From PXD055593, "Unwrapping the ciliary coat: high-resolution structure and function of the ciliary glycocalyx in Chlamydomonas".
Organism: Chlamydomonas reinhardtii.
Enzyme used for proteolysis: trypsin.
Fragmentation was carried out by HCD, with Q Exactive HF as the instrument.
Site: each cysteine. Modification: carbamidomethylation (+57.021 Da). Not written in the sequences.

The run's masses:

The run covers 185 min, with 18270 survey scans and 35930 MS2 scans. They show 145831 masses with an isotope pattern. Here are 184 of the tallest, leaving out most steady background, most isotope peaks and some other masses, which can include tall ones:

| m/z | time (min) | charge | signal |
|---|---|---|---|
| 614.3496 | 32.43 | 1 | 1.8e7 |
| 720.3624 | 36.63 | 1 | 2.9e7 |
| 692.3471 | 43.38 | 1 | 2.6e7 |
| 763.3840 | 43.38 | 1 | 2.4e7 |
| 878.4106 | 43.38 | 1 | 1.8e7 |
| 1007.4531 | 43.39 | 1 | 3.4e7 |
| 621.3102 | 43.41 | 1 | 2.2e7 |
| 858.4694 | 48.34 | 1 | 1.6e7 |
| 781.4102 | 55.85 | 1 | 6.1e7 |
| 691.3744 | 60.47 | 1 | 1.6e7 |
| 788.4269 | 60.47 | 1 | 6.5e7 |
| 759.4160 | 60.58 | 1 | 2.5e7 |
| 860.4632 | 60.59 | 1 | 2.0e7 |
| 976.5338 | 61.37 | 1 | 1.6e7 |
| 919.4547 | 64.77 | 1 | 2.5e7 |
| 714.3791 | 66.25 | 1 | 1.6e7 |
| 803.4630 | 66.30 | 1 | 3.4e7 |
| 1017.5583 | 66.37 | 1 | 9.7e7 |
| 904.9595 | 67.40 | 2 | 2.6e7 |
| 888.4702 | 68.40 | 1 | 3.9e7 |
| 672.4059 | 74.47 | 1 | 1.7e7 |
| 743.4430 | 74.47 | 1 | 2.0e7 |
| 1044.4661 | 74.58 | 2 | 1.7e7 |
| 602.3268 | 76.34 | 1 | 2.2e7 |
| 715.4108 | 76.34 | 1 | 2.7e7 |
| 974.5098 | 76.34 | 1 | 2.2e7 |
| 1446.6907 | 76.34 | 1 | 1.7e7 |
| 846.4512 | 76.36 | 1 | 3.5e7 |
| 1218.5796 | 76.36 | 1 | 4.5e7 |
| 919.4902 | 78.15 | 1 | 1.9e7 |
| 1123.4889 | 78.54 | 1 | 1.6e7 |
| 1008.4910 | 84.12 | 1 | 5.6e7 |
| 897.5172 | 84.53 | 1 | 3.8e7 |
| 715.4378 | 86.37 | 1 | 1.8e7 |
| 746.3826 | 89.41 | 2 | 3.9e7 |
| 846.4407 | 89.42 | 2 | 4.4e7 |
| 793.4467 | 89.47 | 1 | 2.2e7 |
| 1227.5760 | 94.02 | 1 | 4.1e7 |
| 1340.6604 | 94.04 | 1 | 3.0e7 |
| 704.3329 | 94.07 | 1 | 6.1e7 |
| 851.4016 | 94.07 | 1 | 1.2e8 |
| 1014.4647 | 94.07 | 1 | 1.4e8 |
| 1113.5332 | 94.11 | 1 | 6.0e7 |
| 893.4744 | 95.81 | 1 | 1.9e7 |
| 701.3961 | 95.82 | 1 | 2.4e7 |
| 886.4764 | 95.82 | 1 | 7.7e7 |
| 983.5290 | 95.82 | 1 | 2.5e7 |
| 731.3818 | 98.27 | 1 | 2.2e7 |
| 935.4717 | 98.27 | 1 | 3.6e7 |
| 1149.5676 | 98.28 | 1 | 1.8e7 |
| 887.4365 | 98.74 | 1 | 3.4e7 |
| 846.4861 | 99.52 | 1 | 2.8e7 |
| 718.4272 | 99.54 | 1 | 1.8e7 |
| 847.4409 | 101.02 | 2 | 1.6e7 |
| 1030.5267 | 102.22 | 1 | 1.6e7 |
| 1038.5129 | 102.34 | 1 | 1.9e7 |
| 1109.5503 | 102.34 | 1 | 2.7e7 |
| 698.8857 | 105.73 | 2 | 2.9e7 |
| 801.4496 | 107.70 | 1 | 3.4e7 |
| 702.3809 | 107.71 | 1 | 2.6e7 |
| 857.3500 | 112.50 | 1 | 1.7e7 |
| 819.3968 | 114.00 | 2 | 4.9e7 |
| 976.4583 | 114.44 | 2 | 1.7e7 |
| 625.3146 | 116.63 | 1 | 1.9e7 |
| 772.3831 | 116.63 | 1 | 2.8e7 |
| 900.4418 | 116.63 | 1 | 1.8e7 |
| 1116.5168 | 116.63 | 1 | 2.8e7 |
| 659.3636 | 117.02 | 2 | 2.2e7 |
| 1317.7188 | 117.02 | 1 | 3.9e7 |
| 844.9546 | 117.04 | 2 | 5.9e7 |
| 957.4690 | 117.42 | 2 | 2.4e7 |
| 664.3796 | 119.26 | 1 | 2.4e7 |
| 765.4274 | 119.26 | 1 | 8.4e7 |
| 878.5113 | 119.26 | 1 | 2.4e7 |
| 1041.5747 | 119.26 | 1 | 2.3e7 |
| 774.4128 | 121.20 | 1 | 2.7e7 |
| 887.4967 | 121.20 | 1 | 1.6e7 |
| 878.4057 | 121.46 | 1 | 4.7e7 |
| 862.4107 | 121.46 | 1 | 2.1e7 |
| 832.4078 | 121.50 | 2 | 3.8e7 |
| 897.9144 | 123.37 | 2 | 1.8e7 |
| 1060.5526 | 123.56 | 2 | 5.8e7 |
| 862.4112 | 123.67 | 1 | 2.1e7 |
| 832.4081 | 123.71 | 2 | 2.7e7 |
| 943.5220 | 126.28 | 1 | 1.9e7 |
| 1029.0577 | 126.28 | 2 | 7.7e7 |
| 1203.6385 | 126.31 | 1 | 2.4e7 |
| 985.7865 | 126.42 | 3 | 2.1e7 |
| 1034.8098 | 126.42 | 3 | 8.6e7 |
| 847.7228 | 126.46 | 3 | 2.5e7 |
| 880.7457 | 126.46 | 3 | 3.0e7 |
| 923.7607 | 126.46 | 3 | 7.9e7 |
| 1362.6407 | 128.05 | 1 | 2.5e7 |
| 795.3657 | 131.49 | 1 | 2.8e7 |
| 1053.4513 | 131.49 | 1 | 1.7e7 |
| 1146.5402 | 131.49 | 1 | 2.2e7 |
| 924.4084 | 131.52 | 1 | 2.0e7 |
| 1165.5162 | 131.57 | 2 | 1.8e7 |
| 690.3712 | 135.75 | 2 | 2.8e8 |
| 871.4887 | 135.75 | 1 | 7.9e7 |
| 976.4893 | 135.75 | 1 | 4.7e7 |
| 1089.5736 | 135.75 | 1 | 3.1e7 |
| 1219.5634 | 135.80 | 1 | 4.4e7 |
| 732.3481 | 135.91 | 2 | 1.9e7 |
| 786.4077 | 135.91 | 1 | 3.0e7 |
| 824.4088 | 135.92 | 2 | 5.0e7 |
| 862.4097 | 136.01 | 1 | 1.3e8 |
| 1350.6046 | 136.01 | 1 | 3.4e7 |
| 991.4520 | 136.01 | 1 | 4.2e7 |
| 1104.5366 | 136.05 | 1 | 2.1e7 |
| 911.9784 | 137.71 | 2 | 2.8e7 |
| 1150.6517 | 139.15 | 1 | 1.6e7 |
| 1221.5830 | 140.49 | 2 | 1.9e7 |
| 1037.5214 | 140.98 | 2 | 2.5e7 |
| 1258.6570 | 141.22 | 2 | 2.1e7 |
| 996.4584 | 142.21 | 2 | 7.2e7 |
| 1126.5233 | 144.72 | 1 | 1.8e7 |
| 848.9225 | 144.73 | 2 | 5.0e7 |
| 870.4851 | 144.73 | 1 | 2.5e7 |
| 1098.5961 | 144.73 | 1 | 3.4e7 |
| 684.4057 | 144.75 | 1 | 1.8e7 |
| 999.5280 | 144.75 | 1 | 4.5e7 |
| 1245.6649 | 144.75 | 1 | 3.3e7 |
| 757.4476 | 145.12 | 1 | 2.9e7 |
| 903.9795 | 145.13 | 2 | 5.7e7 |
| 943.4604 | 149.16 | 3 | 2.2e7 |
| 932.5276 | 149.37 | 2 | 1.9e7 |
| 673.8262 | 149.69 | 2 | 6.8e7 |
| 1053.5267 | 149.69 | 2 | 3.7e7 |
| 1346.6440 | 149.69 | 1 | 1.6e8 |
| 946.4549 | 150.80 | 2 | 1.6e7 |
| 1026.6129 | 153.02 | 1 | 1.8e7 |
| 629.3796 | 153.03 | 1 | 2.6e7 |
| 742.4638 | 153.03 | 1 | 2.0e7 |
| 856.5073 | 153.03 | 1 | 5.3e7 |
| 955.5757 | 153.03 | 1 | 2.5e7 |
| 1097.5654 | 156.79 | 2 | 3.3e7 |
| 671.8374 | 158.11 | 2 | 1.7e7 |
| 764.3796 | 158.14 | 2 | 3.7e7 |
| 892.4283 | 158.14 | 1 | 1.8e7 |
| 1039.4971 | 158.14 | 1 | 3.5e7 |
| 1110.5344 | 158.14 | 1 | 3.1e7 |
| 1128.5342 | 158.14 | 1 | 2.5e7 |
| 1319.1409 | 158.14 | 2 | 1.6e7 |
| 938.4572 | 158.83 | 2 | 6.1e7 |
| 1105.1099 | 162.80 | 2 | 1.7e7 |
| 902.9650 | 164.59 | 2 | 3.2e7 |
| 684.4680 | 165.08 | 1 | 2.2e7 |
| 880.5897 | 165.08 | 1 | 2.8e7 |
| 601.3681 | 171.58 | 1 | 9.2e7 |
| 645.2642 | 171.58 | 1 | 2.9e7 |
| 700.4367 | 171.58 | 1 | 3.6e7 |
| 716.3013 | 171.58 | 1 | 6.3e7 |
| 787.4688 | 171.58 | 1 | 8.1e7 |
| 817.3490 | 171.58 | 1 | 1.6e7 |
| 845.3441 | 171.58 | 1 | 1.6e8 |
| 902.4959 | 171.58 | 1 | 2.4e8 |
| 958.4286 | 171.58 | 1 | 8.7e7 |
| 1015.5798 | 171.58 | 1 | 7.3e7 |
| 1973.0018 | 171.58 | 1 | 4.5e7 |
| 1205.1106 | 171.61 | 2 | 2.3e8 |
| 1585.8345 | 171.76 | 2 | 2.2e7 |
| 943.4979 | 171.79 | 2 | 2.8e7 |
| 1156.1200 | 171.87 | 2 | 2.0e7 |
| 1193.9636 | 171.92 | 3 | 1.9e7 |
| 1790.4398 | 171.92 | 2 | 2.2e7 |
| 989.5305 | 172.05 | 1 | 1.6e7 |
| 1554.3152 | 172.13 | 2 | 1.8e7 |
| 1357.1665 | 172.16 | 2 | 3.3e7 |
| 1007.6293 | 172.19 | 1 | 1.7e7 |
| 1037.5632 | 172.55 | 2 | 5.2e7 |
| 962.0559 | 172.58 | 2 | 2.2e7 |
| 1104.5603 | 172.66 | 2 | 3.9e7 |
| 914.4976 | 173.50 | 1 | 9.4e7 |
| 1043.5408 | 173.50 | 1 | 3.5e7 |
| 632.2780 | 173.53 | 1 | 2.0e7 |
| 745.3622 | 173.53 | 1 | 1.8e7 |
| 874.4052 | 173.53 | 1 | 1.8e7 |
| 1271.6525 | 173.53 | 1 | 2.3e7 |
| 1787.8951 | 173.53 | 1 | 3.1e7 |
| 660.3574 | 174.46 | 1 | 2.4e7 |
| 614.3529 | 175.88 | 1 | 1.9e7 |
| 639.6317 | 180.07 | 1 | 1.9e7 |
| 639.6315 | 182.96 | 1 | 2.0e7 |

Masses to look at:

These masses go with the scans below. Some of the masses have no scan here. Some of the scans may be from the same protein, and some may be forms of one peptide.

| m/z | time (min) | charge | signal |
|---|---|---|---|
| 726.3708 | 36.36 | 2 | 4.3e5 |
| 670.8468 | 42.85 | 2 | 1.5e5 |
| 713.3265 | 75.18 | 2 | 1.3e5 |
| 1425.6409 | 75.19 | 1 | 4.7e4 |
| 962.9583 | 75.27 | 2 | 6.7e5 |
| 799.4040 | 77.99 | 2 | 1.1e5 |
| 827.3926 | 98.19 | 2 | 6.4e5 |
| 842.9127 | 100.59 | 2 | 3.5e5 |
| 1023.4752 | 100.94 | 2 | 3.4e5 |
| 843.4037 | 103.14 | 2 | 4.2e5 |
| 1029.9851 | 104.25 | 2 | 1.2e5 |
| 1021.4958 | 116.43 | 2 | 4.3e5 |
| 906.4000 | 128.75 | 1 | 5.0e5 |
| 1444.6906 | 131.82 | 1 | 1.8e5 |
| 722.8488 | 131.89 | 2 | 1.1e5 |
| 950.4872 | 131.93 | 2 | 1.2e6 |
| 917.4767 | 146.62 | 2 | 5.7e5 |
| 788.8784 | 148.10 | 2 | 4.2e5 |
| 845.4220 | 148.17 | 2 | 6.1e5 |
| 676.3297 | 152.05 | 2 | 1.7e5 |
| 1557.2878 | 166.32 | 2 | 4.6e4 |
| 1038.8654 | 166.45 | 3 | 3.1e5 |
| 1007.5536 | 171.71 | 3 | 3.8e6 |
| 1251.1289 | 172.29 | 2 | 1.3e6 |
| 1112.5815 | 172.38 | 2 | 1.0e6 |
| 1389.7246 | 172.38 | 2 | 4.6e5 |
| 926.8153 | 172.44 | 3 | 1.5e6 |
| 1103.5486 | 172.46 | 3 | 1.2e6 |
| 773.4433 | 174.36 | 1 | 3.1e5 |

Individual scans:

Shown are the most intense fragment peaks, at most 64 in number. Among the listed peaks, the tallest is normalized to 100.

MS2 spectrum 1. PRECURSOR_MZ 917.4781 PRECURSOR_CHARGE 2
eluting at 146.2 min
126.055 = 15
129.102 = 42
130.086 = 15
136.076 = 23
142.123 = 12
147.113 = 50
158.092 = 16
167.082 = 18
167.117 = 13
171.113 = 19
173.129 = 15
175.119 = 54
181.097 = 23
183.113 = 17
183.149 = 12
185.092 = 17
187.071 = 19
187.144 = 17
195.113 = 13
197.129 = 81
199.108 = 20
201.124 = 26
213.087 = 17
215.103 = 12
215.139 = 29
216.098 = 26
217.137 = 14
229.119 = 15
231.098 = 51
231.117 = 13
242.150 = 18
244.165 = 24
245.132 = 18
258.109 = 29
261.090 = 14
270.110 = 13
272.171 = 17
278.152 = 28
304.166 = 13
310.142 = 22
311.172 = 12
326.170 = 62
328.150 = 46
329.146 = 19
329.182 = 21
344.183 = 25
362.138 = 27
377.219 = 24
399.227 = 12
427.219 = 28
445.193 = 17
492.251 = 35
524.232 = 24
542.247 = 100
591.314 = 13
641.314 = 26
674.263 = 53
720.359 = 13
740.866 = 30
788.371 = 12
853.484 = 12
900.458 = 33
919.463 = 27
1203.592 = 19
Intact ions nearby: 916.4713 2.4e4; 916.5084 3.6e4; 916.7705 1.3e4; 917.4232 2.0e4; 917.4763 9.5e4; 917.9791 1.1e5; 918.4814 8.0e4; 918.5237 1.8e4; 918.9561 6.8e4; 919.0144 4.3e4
Sequences that fit:
* ITEMLSQLPTEVDVMK, 99%
Peak identities: 542.247 int PTEVD, 197.129 b2-18, 326.170 b3-18, 147.113 y1, 328.150 int PTE, 129.102 y1-18, 492.251 y4, 900.458 y8-18, 215.139 b2, 278.152 y2, 427.219 int PTEV, 362.138 int TEM, 641.314 int PTEVDV, 344.183 b3, 377.219 y3, 310.142 int PTE-18, 329.182 int LSQ, 187.144 a2, 445.193 int TEVD, 130.086 y1-17, 720.359 y6, 591.314 y5, 311.172 int LSQ-18

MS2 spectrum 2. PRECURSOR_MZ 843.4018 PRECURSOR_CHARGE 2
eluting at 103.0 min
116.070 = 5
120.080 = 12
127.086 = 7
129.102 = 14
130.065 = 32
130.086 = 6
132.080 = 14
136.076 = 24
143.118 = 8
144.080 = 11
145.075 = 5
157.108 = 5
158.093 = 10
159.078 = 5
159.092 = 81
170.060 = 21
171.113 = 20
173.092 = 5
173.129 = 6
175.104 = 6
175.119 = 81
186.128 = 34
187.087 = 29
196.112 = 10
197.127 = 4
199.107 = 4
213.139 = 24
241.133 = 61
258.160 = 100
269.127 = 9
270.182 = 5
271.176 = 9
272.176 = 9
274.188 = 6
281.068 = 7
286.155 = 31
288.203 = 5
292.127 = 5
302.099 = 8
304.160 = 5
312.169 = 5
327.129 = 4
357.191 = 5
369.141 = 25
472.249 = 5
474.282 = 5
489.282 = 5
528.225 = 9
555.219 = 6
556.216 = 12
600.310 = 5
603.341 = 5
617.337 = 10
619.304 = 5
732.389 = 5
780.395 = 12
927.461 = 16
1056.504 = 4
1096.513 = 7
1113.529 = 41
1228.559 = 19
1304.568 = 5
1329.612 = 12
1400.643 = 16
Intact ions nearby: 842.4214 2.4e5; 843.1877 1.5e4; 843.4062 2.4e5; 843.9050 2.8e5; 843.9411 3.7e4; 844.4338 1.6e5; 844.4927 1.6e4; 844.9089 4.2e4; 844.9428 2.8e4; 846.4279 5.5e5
Sequences that fit:
* WVATN(deam)GEFYQNTVR, 99%
Peak identities: 258.160 a2, 175.119 y1, 159.092 immonium W, 1113.529 y9, 286.155 b2, 136.076 immonium Y, 171.113 int VA, 1228.559 y10, 1400.643 y12, 927.461 y7, 780.395 y6, 1329.612 y11, 120.080 immonium F, 617.337 y5, 158.093 y1-17, 143.118 int VA-28, 302.099 int N(deam)GE, 1096.513 y9-17, 274.188 y2, 292.127 int YQ, 600.310 y5-17, 157.108 y1-18, 357.191 b3, 489.282 y4, 472.249 y4-17, 173.092 int AT, 1056.504 y8

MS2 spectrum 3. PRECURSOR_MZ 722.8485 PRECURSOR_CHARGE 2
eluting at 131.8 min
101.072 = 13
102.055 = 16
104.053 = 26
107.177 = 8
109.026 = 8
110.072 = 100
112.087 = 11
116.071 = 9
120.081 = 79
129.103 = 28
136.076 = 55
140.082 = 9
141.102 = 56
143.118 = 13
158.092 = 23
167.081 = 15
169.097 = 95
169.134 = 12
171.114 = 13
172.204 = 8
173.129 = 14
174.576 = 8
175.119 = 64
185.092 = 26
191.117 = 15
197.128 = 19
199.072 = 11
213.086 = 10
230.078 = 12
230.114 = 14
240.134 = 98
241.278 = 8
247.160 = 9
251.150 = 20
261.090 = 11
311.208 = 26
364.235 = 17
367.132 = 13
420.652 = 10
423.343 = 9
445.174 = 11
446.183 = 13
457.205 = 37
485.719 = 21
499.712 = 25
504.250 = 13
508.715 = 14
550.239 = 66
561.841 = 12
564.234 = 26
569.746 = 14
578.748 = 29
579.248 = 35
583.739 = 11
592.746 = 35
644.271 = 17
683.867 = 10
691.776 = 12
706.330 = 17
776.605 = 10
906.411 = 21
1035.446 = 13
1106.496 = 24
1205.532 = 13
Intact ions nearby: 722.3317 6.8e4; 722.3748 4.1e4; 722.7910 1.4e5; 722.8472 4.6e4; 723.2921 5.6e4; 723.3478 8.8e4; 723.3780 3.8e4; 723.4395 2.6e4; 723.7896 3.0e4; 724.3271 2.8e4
Sequences that fit:
* PAAVAEAEAMGNASR, 99%
Peak identities: 240.134 b3, 169.097 b2, 175.119 y1, 141.102 a2, 104.053 immonium M, 1106.496 y11, 158.092 y1-17, 906.411 y9, 706.330 y7, 102.055 immonium E, 504.250 y5, 1035.446 y10, 112.087 immonium R-17

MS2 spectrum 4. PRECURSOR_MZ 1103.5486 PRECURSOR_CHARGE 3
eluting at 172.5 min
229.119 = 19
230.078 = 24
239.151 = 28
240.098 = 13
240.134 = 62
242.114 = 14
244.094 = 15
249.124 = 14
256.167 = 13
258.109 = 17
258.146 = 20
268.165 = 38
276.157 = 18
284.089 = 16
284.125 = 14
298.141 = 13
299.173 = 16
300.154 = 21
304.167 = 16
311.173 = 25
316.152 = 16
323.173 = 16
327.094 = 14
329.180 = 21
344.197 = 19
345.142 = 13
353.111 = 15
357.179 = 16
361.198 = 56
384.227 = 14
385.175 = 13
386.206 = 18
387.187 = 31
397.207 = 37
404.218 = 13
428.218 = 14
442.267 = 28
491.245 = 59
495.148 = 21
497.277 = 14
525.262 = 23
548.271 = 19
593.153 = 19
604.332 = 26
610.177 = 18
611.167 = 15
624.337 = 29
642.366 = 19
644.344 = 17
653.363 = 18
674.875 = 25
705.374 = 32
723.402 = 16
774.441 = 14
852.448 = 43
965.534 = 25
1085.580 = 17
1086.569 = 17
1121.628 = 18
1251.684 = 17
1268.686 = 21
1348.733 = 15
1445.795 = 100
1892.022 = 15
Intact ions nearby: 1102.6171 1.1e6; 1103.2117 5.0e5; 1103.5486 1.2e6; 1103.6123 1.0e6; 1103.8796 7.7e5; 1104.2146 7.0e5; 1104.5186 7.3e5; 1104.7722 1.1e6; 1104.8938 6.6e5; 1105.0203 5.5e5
Sequences that fit:
* EGDNNDESEVAQKPGLEGAVFGVLFTLSQEK isolated at M+1, 75%
* EGDNN(deam)DESEVAQKPGLEGAVFGVLFTLSQEK, 5%
A deamidated peptide is hard to tell from a heavier isotope of the unmodified one.
Peak identities, taking the likeliest candidate: 491.245 y4, 852.448 y7, 268.165 int PGL, 397.207 int PGLE, 705.374 y6, 387.187 y3-17, 604.332 y5, 965.534 y8, 311.173 int LSQ-18, 300.154 int EVA, 1268.686 y11, 329.180 int LSQ, 258.146 y2-18, 276.157 y2, 1121.628 y10, 386.206 y3-18, 258.109 int EGA, 1251.684 y11-17, 316.152 int SEV, 357.179 int GLEG, 299.173 int VAQ, 304.167 int VFG, 284.089 b3-18, 1892.022 y18, 428.218 int EVAQ, 240.098 int EGA-18, 298.141 int SEV-18, 404.218 y3, 345.142 int SQE

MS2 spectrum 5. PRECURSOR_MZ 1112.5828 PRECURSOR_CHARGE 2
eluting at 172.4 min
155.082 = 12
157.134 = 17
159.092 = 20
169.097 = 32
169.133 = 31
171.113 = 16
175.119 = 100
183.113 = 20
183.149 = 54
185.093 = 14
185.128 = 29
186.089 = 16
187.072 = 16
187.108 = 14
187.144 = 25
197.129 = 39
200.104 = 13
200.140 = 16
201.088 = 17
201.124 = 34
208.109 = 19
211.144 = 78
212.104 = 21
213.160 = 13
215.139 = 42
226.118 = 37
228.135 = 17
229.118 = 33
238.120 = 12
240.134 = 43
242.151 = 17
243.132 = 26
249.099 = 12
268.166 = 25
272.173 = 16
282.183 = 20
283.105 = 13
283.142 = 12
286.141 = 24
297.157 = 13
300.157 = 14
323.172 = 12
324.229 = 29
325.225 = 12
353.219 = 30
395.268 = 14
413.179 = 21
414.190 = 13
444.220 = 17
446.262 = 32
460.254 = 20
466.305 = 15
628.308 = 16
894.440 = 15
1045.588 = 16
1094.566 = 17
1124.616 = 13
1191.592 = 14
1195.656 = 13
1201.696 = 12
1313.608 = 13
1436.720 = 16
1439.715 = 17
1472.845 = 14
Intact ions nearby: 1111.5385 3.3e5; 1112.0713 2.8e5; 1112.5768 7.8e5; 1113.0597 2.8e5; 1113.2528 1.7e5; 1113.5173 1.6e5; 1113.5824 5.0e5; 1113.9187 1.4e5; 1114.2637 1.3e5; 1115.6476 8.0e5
Sequences that fit:
* AAPLIAAAGQDLTHWFDPTTK, 35%
Peak identities: 240.134 b3, 446.262 y4, 353.219 b4, 159.092 immonium W, 466.305 b5, 894.440 y7, 325.225 a4

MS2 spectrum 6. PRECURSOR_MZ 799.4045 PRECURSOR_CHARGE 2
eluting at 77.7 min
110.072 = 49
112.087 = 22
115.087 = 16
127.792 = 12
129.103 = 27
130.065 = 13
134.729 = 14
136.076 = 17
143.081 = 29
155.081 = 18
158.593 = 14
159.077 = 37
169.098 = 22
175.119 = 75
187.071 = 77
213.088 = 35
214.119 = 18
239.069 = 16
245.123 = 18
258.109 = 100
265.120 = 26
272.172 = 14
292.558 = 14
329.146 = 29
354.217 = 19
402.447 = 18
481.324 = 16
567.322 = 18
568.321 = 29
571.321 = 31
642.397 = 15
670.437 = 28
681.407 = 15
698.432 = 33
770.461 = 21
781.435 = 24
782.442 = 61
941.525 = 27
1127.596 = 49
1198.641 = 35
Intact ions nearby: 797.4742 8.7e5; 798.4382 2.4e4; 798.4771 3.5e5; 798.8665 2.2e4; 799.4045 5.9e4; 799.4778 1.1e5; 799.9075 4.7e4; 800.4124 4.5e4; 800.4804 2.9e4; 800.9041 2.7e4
Sequences that fit:
* DAAAAAGEGNGASGPLLR, 99%
Peak identities: 258.109 b3, 187.071 b2, 175.119 y1, 1127.596 y12, 159.077 a2, 1198.641 y13, 143.081 int AA, 329.146 b4, 941.525 y10, 112.087 immonium R-17, 770.461 y8, 214.119 int AAA, 155.081 int GP, 115.087 int AA-28, 481.324 y4-17, 642.397 y6

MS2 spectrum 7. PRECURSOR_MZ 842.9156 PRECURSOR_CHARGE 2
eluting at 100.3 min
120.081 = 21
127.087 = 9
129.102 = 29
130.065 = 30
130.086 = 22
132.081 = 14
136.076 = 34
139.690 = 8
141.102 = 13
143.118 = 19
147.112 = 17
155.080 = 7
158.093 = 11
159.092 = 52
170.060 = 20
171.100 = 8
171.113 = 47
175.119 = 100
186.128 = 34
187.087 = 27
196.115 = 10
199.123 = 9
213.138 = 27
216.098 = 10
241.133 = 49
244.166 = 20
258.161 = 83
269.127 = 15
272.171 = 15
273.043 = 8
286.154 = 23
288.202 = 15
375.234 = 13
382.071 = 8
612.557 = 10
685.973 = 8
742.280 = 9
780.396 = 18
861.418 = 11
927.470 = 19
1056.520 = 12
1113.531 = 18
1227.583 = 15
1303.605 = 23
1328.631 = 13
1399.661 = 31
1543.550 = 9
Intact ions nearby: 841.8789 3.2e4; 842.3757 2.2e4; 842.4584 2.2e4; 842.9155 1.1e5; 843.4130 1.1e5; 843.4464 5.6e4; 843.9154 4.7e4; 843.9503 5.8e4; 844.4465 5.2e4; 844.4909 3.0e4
Relative to scan 2, the neutral mass is about 0.97 Da lighter. Recurring here: scan 2's b2, y1, y6, y7, y8 and y9. Shifted by that mass: that scan's y10 to 1227.583, y11 to 1328.631, y12 to 1399.661.
Sequences that fit:
* WVATNGEFYQNTVR, 99%
Peak identities: 175.119 y1, 258.161 a2, 159.092 immonium W, 171.113 int VA, 136.076 immonium Y, 1399.661 y12, 286.154 b2, 120.081 immonium F, 927.470 y7, 143.118 int VA-28, 780.396 y6, 1113.531 y9, 1227.583 y10, 375.234 y3, 1328.631 y11, 1056.520 y8, 158.093 y1-17, 216.098 int TN

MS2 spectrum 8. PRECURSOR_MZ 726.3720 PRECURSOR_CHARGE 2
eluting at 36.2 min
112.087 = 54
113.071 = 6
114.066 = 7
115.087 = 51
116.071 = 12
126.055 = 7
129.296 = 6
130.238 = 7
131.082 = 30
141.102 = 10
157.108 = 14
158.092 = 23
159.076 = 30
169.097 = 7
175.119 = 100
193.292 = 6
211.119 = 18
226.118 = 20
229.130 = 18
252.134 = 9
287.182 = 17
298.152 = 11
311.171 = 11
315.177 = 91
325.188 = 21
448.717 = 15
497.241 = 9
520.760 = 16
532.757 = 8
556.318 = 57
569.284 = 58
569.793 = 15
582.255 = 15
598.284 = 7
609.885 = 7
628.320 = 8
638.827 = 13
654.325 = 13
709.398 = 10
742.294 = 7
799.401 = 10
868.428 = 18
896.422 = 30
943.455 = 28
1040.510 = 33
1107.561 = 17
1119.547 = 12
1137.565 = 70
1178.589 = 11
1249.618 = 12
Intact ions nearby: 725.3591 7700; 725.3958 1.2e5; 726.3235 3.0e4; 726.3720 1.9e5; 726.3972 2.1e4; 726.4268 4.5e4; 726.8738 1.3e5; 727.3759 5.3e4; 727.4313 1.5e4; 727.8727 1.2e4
Sequences that fit:
* SARPPGSNEPAAAAR, 99%
Peak identities: 175.119 y1, 315.177 b3, 1137.565 y12, 569.284 y12(2+), 556.318 y6, 112.087 immonium R-17, 1040.510 y11, 159.076 b2, 896.422 b9, 131.082 a2, 943.455 y10, 158.092 y1-17, 229.130 y2-17, 868.428 y9-18, 287.182 a3, 520.760 y11(2+), 582.255 int PPGSNE, 448.717 b9(2+), 157.108 y1-18, 638.827 y13-17(2+), 1119.547 y12-18, 298.152 b3-17, 311.171 int PAAA, 799.401 y8, 141.102 int PA-28, 252.134 int PPG, 497.241 b10(2+), 532.757 b11(2+), 169.097 int PA

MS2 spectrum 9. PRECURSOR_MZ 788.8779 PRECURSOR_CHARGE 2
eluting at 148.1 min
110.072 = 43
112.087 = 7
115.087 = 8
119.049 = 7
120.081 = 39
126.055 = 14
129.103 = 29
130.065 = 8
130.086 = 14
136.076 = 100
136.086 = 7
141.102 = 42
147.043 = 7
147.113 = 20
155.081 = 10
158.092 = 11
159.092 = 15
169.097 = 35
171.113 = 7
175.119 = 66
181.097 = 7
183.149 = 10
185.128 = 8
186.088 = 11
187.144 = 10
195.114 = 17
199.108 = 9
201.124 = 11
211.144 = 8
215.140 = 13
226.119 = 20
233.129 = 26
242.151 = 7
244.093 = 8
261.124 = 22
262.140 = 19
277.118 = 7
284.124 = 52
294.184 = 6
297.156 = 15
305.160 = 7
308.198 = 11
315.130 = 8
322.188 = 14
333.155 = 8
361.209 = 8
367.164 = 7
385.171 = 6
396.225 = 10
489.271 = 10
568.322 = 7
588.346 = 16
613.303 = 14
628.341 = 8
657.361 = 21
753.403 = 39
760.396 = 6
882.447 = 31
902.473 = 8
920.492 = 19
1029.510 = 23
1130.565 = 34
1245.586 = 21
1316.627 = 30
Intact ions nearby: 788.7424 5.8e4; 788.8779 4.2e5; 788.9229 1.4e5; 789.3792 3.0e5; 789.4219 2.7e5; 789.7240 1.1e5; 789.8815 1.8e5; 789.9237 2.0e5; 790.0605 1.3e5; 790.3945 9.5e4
Sequences that fit:
* YPADTFEGQFVFR, 99%
Peak identities: 136.076 immonium Y, 175.119 y1, 284.124 int PAD, 141.102 int PA-28, 753.403 y6, 120.081 immonium F, 169.097 int PA, 1130.565 y9, 882.447 y7, 1316.627 y11, 233.129 a2, 1029.510 y8, 261.124 b2, 1245.586 y10, 322.188 y2, 186.088 int GQ, 158.092 y1-17, 333.155 int GQF, 315.130 int EGQ, 305.160 y2-17, 568.322 y4, 112.087 immonium R-17, 277.118 int FE, 385.171 int PADT

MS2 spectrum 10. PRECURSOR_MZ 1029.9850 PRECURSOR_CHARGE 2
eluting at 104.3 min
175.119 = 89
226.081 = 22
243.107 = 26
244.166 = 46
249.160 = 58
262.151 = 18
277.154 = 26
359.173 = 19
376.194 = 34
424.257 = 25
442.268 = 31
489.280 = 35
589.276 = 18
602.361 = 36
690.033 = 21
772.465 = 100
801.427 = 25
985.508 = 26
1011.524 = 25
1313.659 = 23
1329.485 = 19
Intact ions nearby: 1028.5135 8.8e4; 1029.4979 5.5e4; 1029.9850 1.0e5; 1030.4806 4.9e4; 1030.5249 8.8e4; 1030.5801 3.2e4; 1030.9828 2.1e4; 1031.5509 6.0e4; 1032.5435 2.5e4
Sequences that fit:
* YLNQYNDM(ox)NN(deam)GILLNSR, 70%
* YLN(deam)QYNDM(ox)NNGILLNSR, 10%
* YLNQYN(deam)DM(ox)NNGILLNSR, 5%
Peak identities, taking the likeliest candidate: 772.465 y7, 175.119 y1, 249.160 a2, 602.361 y5, 489.280 y4, 376.194 y3, 243.107 int NQ, 277.154 b2, 262.151 y2

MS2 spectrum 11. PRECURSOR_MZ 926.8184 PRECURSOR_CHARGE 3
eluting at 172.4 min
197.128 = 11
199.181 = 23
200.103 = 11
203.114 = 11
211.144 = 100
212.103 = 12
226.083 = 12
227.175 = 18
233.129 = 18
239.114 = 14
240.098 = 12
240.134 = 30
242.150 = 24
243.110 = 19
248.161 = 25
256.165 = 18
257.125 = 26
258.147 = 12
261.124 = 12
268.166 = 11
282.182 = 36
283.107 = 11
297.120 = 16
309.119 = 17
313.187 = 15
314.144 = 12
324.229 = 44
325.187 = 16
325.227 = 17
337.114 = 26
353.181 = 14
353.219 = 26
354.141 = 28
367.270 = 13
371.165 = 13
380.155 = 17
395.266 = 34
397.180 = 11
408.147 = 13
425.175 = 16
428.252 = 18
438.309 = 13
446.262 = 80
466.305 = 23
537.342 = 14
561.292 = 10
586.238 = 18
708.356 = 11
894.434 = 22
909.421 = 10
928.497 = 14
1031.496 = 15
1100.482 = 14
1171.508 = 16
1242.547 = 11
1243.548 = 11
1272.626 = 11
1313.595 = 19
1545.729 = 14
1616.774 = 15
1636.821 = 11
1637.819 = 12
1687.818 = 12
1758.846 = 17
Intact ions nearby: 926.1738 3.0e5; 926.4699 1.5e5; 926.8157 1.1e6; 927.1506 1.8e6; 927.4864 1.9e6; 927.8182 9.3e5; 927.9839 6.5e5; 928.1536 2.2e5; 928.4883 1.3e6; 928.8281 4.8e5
Sequences that fit:
* ANQGALAAPLIAAAGQDLTHWFDPTTK, 90%
Peak identities: 446.262 y4, 324.229 int PLI, 282.182 int APL, 395.266 int APLI, 240.134 int AAP, 354.141 b4-17, 353.219 int LAAP, 257.125 int QGA, 248.161 y2, 242.150 int GAL, 466.305 int PLIAA, 894.434 y7, 256.165 int ALA, 586.238 int HWFD, 428.252 y4-18, 1758.846 y16, 297.120 b3-17, 425.175 b5-17, 313.187 int GALA, 1031.496 y8, 1616.774 y14, 1545.729 y13, 537.342 int PLIAAA, 371.165 b4, 1687.818 y15, 314.144 b3, 708.356 y6, 200.103 int AAG, 561.292 y5

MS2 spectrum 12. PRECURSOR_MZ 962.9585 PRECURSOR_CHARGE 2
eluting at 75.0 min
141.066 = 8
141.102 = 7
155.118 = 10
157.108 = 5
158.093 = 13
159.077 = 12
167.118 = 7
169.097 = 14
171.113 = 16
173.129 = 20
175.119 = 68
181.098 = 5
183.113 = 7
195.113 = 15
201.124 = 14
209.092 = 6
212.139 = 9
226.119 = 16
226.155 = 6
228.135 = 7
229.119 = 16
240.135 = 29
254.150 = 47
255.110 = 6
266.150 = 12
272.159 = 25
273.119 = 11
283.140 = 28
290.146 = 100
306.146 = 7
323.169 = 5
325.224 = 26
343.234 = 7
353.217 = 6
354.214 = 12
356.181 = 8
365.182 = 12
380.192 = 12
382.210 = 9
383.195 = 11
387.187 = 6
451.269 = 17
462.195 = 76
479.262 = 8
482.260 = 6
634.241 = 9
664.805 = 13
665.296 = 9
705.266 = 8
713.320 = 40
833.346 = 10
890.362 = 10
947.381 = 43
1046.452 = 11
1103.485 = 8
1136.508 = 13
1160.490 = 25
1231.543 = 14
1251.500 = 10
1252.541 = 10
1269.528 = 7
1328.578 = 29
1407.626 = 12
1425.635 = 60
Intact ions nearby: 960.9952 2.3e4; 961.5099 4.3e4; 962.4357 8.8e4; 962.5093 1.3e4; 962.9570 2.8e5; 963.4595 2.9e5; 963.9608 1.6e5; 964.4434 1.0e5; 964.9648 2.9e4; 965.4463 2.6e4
Sequences that fit:
* LGTVEPPAGGVGGGAAGDGDDR, 99%
Peak identities: 290.146 y2, 462.195 y4, 175.119 y1, 1425.635 y17, 254.150 b3-18, 947.381 y11, 713.320 y17(2+), 1328.578 y16, 283.140 int PAGG, 272.159 b3, 1160.490 y14, 173.129 int TV-28, 171.113 b2, 226.119 int PAG, 229.119 int VE, 195.113 int PP, 201.124 int TV, 169.097 int PA, 1231.543 y15, 664.805 y16(2+), 158.093 y1-17, 266.150 int PPA, 1407.626 y17-18, 380.192 int PPAGG, 159.077 int GT, 1046.452 y12, 273.119 y2-17, 890.362 y10, 833.346 y9, 634.241 y6, 382.210 int PAGGV, 479.262 int PPAGGV, 1103.485 y13, 141.066 int GT-18, 141.102 int PA-28, 183.113 int TV-18, 167.118 int PP-28, 353.217 b4-18, 482.260 b5-18, 387.187 int GTVE, 323.169 int PPAG, 157.108 y1-18

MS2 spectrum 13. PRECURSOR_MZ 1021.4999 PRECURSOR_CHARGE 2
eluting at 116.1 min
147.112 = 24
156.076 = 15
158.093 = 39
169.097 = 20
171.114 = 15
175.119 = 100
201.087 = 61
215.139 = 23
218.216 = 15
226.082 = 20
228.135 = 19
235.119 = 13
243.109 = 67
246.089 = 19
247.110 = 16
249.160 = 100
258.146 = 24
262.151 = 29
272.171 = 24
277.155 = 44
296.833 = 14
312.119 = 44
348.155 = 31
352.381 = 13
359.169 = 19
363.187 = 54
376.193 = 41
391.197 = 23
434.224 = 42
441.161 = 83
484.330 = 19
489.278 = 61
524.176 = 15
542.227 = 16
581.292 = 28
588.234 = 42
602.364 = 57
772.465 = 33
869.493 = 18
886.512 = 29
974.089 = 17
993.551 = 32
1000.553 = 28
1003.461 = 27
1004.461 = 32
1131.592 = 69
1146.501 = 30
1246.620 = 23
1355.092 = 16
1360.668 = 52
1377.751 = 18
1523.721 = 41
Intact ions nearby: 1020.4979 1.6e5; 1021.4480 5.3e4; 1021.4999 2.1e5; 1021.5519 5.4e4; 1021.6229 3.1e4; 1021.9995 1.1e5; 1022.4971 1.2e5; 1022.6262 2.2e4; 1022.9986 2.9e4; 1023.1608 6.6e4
Sequences that fit:
* YLNQYNDMNNGILLNSR, 99%
Peak identities: 175.119 y1, 249.160 a2, 1131.592 y10, 243.109 int NQ, 489.278 y4, 602.364 y5, 1360.668 y12, 277.155 b2, 1523.721 y13, 376.193 y3, 158.093 y1-17, 772.465 y7, 262.151 y2, 886.512 y8, 1000.553 y9, 1246.620 y11, 391.197 b3, 359.169 y3-17, 228.135 int LN, 246.089 int MN, 171.114 int GI

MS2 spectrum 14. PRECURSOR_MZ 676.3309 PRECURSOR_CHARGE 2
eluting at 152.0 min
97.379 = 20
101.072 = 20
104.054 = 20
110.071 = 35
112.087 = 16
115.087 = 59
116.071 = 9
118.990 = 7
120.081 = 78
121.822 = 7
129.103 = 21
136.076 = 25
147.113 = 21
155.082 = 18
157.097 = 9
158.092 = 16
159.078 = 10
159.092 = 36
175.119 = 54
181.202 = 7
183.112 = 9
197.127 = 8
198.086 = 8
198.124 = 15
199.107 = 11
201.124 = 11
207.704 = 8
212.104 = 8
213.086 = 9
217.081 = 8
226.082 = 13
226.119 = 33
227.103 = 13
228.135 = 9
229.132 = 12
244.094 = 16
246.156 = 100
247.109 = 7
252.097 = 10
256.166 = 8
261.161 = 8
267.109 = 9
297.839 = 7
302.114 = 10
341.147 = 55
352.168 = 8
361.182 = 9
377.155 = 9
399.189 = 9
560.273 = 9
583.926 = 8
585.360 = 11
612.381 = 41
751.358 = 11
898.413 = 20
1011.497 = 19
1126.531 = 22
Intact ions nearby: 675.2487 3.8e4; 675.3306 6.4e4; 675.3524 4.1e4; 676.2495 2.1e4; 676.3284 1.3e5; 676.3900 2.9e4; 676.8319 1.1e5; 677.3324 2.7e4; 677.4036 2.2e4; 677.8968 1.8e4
Sequences that fit:
* PQDIFGFWDAR, 99%
Peak identities: 246.156 y2, 120.081 immonium F, 341.147 b3, 175.119 y1, 159.092 immonium W, 226.119 b2, 1126.531 y9, 898.413 y7, 101.072 immonium Q, 1011.497 y8, 112.087 immonium R-17, 158.092 y1-17, 244.094 int QD, 198.124 a2, 229.132 y2-17, 751.358 y6, 302.114 int WD, 361.182 y3, 261.161 int IF, 352.168 int FGF

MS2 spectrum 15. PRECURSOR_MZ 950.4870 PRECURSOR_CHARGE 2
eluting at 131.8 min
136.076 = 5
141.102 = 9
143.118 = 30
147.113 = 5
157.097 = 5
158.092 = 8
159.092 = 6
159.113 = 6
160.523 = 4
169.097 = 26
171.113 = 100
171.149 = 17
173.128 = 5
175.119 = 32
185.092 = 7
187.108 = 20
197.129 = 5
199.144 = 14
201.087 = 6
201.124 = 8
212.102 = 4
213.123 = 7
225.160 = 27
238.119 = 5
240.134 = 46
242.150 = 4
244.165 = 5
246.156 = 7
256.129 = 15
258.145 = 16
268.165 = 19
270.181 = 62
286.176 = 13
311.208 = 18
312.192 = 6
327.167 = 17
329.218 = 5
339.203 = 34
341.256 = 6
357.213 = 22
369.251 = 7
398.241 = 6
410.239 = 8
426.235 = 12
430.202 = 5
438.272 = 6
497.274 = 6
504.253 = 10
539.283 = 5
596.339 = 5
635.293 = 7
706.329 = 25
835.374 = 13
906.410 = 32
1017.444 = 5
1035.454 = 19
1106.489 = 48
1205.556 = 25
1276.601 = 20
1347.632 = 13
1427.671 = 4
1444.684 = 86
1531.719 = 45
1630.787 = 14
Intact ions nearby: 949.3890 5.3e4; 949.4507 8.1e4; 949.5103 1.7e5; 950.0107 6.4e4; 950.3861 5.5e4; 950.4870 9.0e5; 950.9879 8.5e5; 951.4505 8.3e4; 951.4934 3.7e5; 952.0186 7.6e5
Against scan 3, the neutral mass is about 455.28 Da heavier. Recurring here: scan 3's y1, y5, y7, y9, y10 and y11.
Sequences that fit:
* VAVVSPAAVAEAEAMGNASR, 99%
Peak identities: 171.113 b2, 1444.684 y15, 270.181 b3, 1106.489 y11, 240.134 int PAA, 1531.719 y16, 339.203 int PAAV, 175.119 y1, 906.410 y9, 143.118 a2, 169.097 int PA, 1205.556 y12, 706.329 y7, 357.213 int AVVS, 187.108 int VS, 1276.601 y13, 268.165 int VVS-18, 1035.454 y10, 327.167 int SPAA, 171.149 int VV-28, 256.129 int SPA, 199.144 int VV, 1630.787 y17, 286.176 int VVS, 1347.632 y14, 835.374 y8, 504.253 y5, 141.102 int PA-28, 158.092 y1-17, 410.239 int PAAVA, 635.293 y6, 185.092 int SP, 369.251 b4, 159.113 int VS-28, 341.256 a4, 201.087 int AE, 438.272 b5-18, 539.283 int PAAVAE, 238.119 int SPA-18, 430.202 y4-17, 157.097 int SP-28, 1017.444 y10-18, 1427.671 y15-17, 242.150 int AAV

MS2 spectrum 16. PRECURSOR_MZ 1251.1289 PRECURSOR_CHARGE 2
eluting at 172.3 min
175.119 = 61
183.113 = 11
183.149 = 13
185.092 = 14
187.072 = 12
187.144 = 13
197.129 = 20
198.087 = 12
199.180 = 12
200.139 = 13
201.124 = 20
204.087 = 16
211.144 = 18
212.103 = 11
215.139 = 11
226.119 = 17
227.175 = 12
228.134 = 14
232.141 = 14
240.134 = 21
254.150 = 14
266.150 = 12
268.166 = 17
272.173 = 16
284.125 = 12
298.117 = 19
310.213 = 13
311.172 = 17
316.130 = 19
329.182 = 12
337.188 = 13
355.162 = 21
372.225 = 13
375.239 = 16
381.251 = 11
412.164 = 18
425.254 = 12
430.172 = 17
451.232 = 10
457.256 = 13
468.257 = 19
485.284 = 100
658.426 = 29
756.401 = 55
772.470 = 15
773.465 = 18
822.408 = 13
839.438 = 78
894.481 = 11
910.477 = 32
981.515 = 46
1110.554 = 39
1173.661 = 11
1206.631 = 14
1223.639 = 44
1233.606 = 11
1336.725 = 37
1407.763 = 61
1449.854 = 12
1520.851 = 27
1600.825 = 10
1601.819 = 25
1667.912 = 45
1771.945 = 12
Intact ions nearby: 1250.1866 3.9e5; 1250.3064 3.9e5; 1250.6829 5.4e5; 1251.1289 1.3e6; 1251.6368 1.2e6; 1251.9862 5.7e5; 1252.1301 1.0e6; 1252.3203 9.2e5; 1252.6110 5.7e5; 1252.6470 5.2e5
Sequences that fit:
* ASGMGEDSVFIALLEAAPQEPGVGR, 99%
Peak identities: 485.284 y5, 839.438 y8, 1407.763 y14, 175.119 y1, 981.515 y10, 1667.912 y16, 1223.639 y12, 1110.554 y11, 1336.725 y13, 910.477 y9, 1520.851 y15, 355.162 int PQE, 240.134 int AAP, 468.257 y5-17, 226.119 int PQ, 311.172 int PGVG, 254.150 int PGV, 232.141 y2, 822.408 y8-17, 284.125 int EPG, 187.072 int GE, 198.087 b3-18, 227.175 int LL, 199.180 int LL-28

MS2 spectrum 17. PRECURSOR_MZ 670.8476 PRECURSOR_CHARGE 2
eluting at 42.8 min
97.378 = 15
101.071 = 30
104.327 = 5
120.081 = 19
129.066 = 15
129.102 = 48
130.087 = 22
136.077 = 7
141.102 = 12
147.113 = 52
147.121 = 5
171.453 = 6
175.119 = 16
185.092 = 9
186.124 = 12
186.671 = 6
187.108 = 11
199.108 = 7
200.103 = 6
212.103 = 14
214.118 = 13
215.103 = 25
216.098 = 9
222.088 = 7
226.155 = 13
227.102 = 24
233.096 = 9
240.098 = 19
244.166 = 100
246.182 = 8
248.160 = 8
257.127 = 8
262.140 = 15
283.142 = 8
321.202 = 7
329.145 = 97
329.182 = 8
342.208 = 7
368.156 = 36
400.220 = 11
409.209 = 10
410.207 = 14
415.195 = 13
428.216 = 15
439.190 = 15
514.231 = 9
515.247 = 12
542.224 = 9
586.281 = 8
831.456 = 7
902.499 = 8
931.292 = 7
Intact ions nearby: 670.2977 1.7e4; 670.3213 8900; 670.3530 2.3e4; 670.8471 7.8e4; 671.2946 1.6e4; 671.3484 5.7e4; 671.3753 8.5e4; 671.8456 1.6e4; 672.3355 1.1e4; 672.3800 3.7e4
Sequences that fit:
* (pyro)-QQQAAADKEAAVK, 85%
Peak identities: 329.145 int AAAD, 147.113 y1, 129.102 y1-18, 368.156 b3, 101.071 immonium Q, 130.087 y1-17, 240.098 b2, 439.190 b4, 212.103 a2, 214.118 int AAA, 400.220 int KEAA, 902.499 y9, 329.182 int KEA, 246.182 y2, 831.456 y8, 222.088 b2-18

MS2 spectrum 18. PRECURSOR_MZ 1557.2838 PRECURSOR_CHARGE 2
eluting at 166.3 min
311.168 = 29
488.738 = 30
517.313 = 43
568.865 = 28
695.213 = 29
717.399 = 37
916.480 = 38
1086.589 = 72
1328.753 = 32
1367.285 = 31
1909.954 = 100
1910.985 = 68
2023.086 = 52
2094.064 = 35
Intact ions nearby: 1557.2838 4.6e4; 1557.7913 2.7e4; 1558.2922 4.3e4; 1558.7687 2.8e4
Sequences that fit:
* LLGASAGADEAAIGGGGM(ox)GGGVLEGLGAAAESAALR, 60%
Peak identities: 1086.589 y12, 517.313 y5, 916.480 y10, 717.399 y7

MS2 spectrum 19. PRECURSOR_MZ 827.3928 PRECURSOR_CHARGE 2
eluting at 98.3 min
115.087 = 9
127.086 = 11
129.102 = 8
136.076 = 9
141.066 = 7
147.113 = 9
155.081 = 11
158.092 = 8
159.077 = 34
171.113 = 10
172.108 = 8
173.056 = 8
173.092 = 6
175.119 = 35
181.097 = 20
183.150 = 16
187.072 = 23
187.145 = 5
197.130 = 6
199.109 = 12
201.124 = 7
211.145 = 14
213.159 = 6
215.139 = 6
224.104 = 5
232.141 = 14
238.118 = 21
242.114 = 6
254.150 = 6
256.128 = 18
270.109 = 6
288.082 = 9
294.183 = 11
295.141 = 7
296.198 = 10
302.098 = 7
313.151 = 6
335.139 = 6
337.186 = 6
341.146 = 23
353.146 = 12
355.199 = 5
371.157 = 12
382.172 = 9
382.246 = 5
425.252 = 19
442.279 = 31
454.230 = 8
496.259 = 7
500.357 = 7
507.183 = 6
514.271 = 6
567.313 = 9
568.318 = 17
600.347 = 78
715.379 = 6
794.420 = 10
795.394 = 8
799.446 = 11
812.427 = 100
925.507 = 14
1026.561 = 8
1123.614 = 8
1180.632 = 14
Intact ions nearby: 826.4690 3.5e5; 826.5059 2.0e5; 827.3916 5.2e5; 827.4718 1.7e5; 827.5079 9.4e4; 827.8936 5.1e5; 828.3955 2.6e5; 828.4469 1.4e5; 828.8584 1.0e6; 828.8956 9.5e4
Sequences that fit:
* DADGDGPTLPDGTPIGR, 99%
Peak identities: 812.427 y8, 600.347 y6, 175.119 y1, 159.077 a2, 442.279 y4, 187.072 b2, 238.118 int GPT-18, 181.097 int PT-18, 425.252 y4-17, 256.128 int GPT, 183.150 int LP-28, 1180.632 y12, 925.507 y9, 232.141 y2, 211.145 int LP, 371.157 int DGPT, 199.109 int PT, 155.081 int GP, 127.086 int GP-28, 794.420 y8-18, 171.113 int IG, 288.082 int DGD, 173.056 int DG, 1026.561 y10, 1123.614 y11, 795.394 y8-17, 158.092 y1-17, 302.098 b3, 215.139 int TL, 715.379 y7, 197.130 int TL-18, 270.109 int DGP, 187.145 int TL-28

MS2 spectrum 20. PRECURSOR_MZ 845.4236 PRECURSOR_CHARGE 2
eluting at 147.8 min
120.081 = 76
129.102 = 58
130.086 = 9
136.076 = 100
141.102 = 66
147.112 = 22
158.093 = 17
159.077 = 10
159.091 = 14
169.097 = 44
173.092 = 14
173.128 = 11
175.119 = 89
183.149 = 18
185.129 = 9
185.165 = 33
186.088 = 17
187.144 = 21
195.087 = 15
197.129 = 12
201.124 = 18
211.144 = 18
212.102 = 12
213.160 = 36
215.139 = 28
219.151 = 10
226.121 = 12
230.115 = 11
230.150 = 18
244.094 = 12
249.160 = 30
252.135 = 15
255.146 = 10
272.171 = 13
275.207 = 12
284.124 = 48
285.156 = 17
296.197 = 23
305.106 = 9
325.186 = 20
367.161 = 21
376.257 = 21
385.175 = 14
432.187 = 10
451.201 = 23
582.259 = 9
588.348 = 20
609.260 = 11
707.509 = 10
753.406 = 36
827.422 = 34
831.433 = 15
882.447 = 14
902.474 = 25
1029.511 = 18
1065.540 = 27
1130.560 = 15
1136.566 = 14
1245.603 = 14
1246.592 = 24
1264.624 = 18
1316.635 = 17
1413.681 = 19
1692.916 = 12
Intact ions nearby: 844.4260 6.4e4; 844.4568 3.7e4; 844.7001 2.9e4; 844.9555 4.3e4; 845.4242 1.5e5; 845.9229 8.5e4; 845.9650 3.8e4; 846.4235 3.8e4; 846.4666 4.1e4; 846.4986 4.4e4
Against scan 9, this peptide measures about 113.09 Da heavier. The peaks in common include scan 9's y1, y6, y7, y8, y9, y10 and y11.
Sequences that fit:
* IYPADTFEGQFVFR, 99%
Peak identities: 136.076 immonium Y, 175.119 y1, 120.081 immonium F, 284.124 int PAD, 753.406 y6, 249.160 a2, 1413.681 y12, 1029.511 y8, 158.093 y1-17, 1316.635 y11, 1130.560 y9, 1245.603 y10, 882.447 y7, 385.175 int PADT

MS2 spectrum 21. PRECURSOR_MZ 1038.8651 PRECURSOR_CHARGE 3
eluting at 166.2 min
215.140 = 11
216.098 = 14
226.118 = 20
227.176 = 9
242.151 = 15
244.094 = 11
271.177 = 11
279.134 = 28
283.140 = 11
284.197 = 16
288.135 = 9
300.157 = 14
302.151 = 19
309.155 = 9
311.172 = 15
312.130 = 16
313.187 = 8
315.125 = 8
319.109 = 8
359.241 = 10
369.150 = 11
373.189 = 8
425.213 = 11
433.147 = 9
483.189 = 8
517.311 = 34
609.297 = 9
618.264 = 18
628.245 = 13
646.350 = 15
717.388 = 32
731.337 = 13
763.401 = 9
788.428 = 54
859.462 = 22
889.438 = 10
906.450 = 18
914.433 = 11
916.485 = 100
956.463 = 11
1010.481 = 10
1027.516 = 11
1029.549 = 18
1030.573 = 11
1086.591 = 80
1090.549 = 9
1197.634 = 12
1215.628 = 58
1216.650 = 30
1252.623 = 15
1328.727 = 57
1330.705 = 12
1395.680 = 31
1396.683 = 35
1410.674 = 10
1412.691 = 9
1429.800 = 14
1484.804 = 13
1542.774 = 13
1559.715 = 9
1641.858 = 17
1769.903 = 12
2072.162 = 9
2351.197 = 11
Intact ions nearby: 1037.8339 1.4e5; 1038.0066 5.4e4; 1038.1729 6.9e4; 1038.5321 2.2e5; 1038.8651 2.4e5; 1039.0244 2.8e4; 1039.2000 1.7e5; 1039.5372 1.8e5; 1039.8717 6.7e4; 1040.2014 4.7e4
Sequences that fit:
* LLGASAGADEAAIGGGGM(ox)GGGVLEGLGAAAESAALR isolated at M+1, 90%
Peak identities: 916.485 y10, 1086.591 y12, 1215.628 y13, 1328.727 y14, 788.428 y8, 517.311 y5, 717.388 y7, 859.462 y9, 284.197 b3, 646.350 y6, 242.151 int LGA, 216.098 int GAS, 300.157 int LEG, 1484.804 y16, 271.177 y2-17, 244.094 int GAD, 1027.516 b12, 956.463 b11, 359.241 y3, 227.176 b2, 313.187 int AAIG, 319.109 int GGGM(ox)

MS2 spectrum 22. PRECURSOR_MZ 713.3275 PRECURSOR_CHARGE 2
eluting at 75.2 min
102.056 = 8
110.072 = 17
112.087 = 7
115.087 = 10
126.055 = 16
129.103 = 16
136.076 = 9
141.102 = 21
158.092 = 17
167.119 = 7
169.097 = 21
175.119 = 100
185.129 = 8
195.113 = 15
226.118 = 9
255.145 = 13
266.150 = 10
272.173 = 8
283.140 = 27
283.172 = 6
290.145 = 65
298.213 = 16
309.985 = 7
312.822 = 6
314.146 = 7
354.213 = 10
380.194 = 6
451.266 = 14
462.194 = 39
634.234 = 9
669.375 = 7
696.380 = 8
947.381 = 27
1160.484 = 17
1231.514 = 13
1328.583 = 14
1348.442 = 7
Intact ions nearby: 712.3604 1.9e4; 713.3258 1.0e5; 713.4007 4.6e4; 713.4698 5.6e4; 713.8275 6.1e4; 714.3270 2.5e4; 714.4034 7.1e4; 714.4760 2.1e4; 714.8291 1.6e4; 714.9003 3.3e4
Against scan 12, the neutral mass is about 499.26 Da lighter. The peaks in common include that scan's y1, y2, y4, y11, y14 and y16.
Sequences that fit:
* PPAGGVGGGAAGDGDDR, 99%
Peak identities: 175.119 y1, 290.145 y2, 462.194 y4, 283.140 int PAGG, 947.381 y11, 141.102 int PA-28, 169.097 int PA, 158.092 y1-17, 1160.484 y14, 195.113 b2, 1328.583 y16, 266.150 b3, 226.118 int PAG, 112.087 immonium R-17, 167.119 a2, 380.194 b5

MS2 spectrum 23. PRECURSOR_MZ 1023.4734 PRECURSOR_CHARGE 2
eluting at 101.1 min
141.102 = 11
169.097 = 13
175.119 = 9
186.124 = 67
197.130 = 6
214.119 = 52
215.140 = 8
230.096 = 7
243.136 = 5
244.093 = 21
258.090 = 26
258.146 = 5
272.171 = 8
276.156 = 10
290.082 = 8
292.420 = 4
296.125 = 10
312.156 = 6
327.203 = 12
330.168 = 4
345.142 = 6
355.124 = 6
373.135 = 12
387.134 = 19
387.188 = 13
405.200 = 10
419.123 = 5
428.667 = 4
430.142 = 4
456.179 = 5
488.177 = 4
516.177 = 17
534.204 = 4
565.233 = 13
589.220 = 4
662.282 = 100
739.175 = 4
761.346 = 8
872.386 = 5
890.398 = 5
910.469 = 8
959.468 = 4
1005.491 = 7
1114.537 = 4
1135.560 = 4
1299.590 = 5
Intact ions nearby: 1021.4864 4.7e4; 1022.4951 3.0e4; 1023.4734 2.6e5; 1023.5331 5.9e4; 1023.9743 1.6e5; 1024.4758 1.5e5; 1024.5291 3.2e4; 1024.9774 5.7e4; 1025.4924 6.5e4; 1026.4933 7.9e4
Sequences that fit:
* NVLTDQEDQIEVPCEEK, 99%
Peak identities: 662.282 y5, 186.124 a2, 214.119 b2, 258.090 int PC, 244.093 int DQ, 387.134 int PCE, 516.177 int PCEE, 387.188 y3-18, 565.233 y4, 373.135 int DQE, 327.203 b3, 405.200 y3, 276.156 y2, 761.346 y6, 290.082 int CE, 215.140 int LT, 230.096 int PC-28, 197.130 int VP, 345.142 int TDQ, 312.156 int LTD-18, 355.124 int DQE-18, 890.398 y7, 258.146 y2-18, 243.136 int IE, 419.123 int CEE, 872.386 y7-18, 330.168 int LTD

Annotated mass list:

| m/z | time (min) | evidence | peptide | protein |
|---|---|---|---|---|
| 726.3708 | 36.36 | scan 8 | SARPPGSNEPAAAAR | PAS domain-containing protein (A0A2K3DGM5) |
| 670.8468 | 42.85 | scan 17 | (pyro)-QQQAAADKEAAVK | PAS domain-containing protein (A0A2K3DGM5) |
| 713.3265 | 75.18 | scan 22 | PPAGGVGGGAAGDGDDR | PAS domain-containing protein (A0A2K3DGM5) |
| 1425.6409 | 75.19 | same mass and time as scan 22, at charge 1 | PPAGGVGGGAAGDGDDR | PAS domain-containing protein (A0A2K3DGM5) |
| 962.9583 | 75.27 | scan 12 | LGTVEPPAGGVGGGAAGDGDDR | PAS domain-containing protein (A0A2K3DGM5) |
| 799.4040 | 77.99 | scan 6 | DAAAAAGEGNGASGPLLR | PAS domain-containing protein (A0A2K3DGM5) |
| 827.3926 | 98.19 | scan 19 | DADGDGPTLPDGTPIGR | PAS domain-containing protein (A0A2K3DGM5) |
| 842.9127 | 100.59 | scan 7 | WVATNGEFYQNTVR | PAS domain-containing protein (A0A2K3DGM5) |
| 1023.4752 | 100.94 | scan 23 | NVLTDQEDQIEVPCEEK | Cytochrome b5 domain-containing protein 1 (A0A2K3DCN8) |
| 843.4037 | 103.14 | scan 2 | WVATN(deam)GEFYQNTVR | PAS domain-containing protein (A0A2K3DGM5) |
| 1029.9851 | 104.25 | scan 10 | YLNQYNDM(ox)NN(deam)GILLNSR (uncertain) | PAS domain-containing protein (A0A2K3DGM5) |
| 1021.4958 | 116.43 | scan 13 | YLNQYNDMNNGILLNSR | PAS domain-containing protein (A0A2K3DGM5) |
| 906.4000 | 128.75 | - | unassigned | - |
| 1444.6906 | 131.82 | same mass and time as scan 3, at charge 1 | PAAVAEAEAMGNASR | PAS domain-containing protein (A0A2K3DGM5) |
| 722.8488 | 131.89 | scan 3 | PAAVAEAEAMGNASR | PAS domain-containing protein (A0A2K3DGM5) |
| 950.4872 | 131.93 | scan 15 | VAVVSPAAVAEAEAMGNASR | PAS domain-containing protein (A0A2K3DGM5) |
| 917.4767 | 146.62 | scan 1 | ITEMLSQLPTEVDVMK | PAS domain-containing protein (A0A2K3DGM5) |
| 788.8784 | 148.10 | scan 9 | YPADTFEGQFVFR | PAS domain-containing protein (A0A2K3DGM5) |
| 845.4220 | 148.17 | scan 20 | IYPADTFEGQFVFR | PAS domain-containing protein (A0A2K3DGM5) |
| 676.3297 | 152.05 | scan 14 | PQDIFGFWDAR | PAS domain-containing protein (A0A2K3DGM5) |
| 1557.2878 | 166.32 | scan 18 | LLGASAGADEAAIGGGGM(ox)GGGVLEGLGAAAESAALR (uncertain) | PAS domain-containing protein (A0A2K3DGM5), if the peptide is right |
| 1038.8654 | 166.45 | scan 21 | LLGASAGADEAAIGGGGM(ox)GGGVLEGLGAAAESAALR isolated at M+1 | PAS domain-containing protein (A0A2K3DGM5) |
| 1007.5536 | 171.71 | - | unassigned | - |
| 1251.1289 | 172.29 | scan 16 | ASGMGEDSVFIALLEAAPQEPGVGR | PAS domain-containing protein (A0A2K3DGM5) |
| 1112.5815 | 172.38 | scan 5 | AAPLIAAAGQDLTHWFDPTTK (only a guess) | Cytochrome b5 domain-containing protein 1 (A0A2K3DCN8), if the peptide is right |
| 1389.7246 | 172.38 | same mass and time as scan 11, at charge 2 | ANQGALAAPLIAAAGQDLTHWFDPTTK | Cytochrome b5 domain-containing protein 1 (A0A2K3DCN8) |
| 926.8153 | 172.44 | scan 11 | ANQGALAAPLIAAAGQDLTHWFDPTTK | Cytochrome b5 domain-containing protein 1 (A0A2K3DCN8) |
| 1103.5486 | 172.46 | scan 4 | EGDNNDESEVAQKPGLEGAVFGVLFTLSQEK isolated at M+1 (uncertain) | PAS domain-containing protein (A0A2K3DGM5) |
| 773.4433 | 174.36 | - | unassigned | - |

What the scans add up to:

- Scans 1, 2, 3, 4, 6, 7, 8, 9, 10, 12, 13, 14, 15, 16, 17, 19, 20, 21 and 22: 17 peptides of PAS domain-containing protein (CHLRE_08g362100v5, A0A2K3DGM5). These scans cover residues 13-43, 367-377, 588-604, 697-721, 895-930, 1322-1341, 1484-1496, 1825-1838, 1889-1903, 2074-2090, 2149-2162, 2348-2365, 2724-2739 and 2797-2818 of its 2848 residues. Scan 18 may belong here too.
- Scans 11 and 23: 2 peptides of Cytochrome b5 domain-containing protein 1 (CHLRE_09g403200v5, A0A2K3DCN8). These scans cover residues 43-69 and 134-150 of its 230 residues. Scan 5 may belong here too.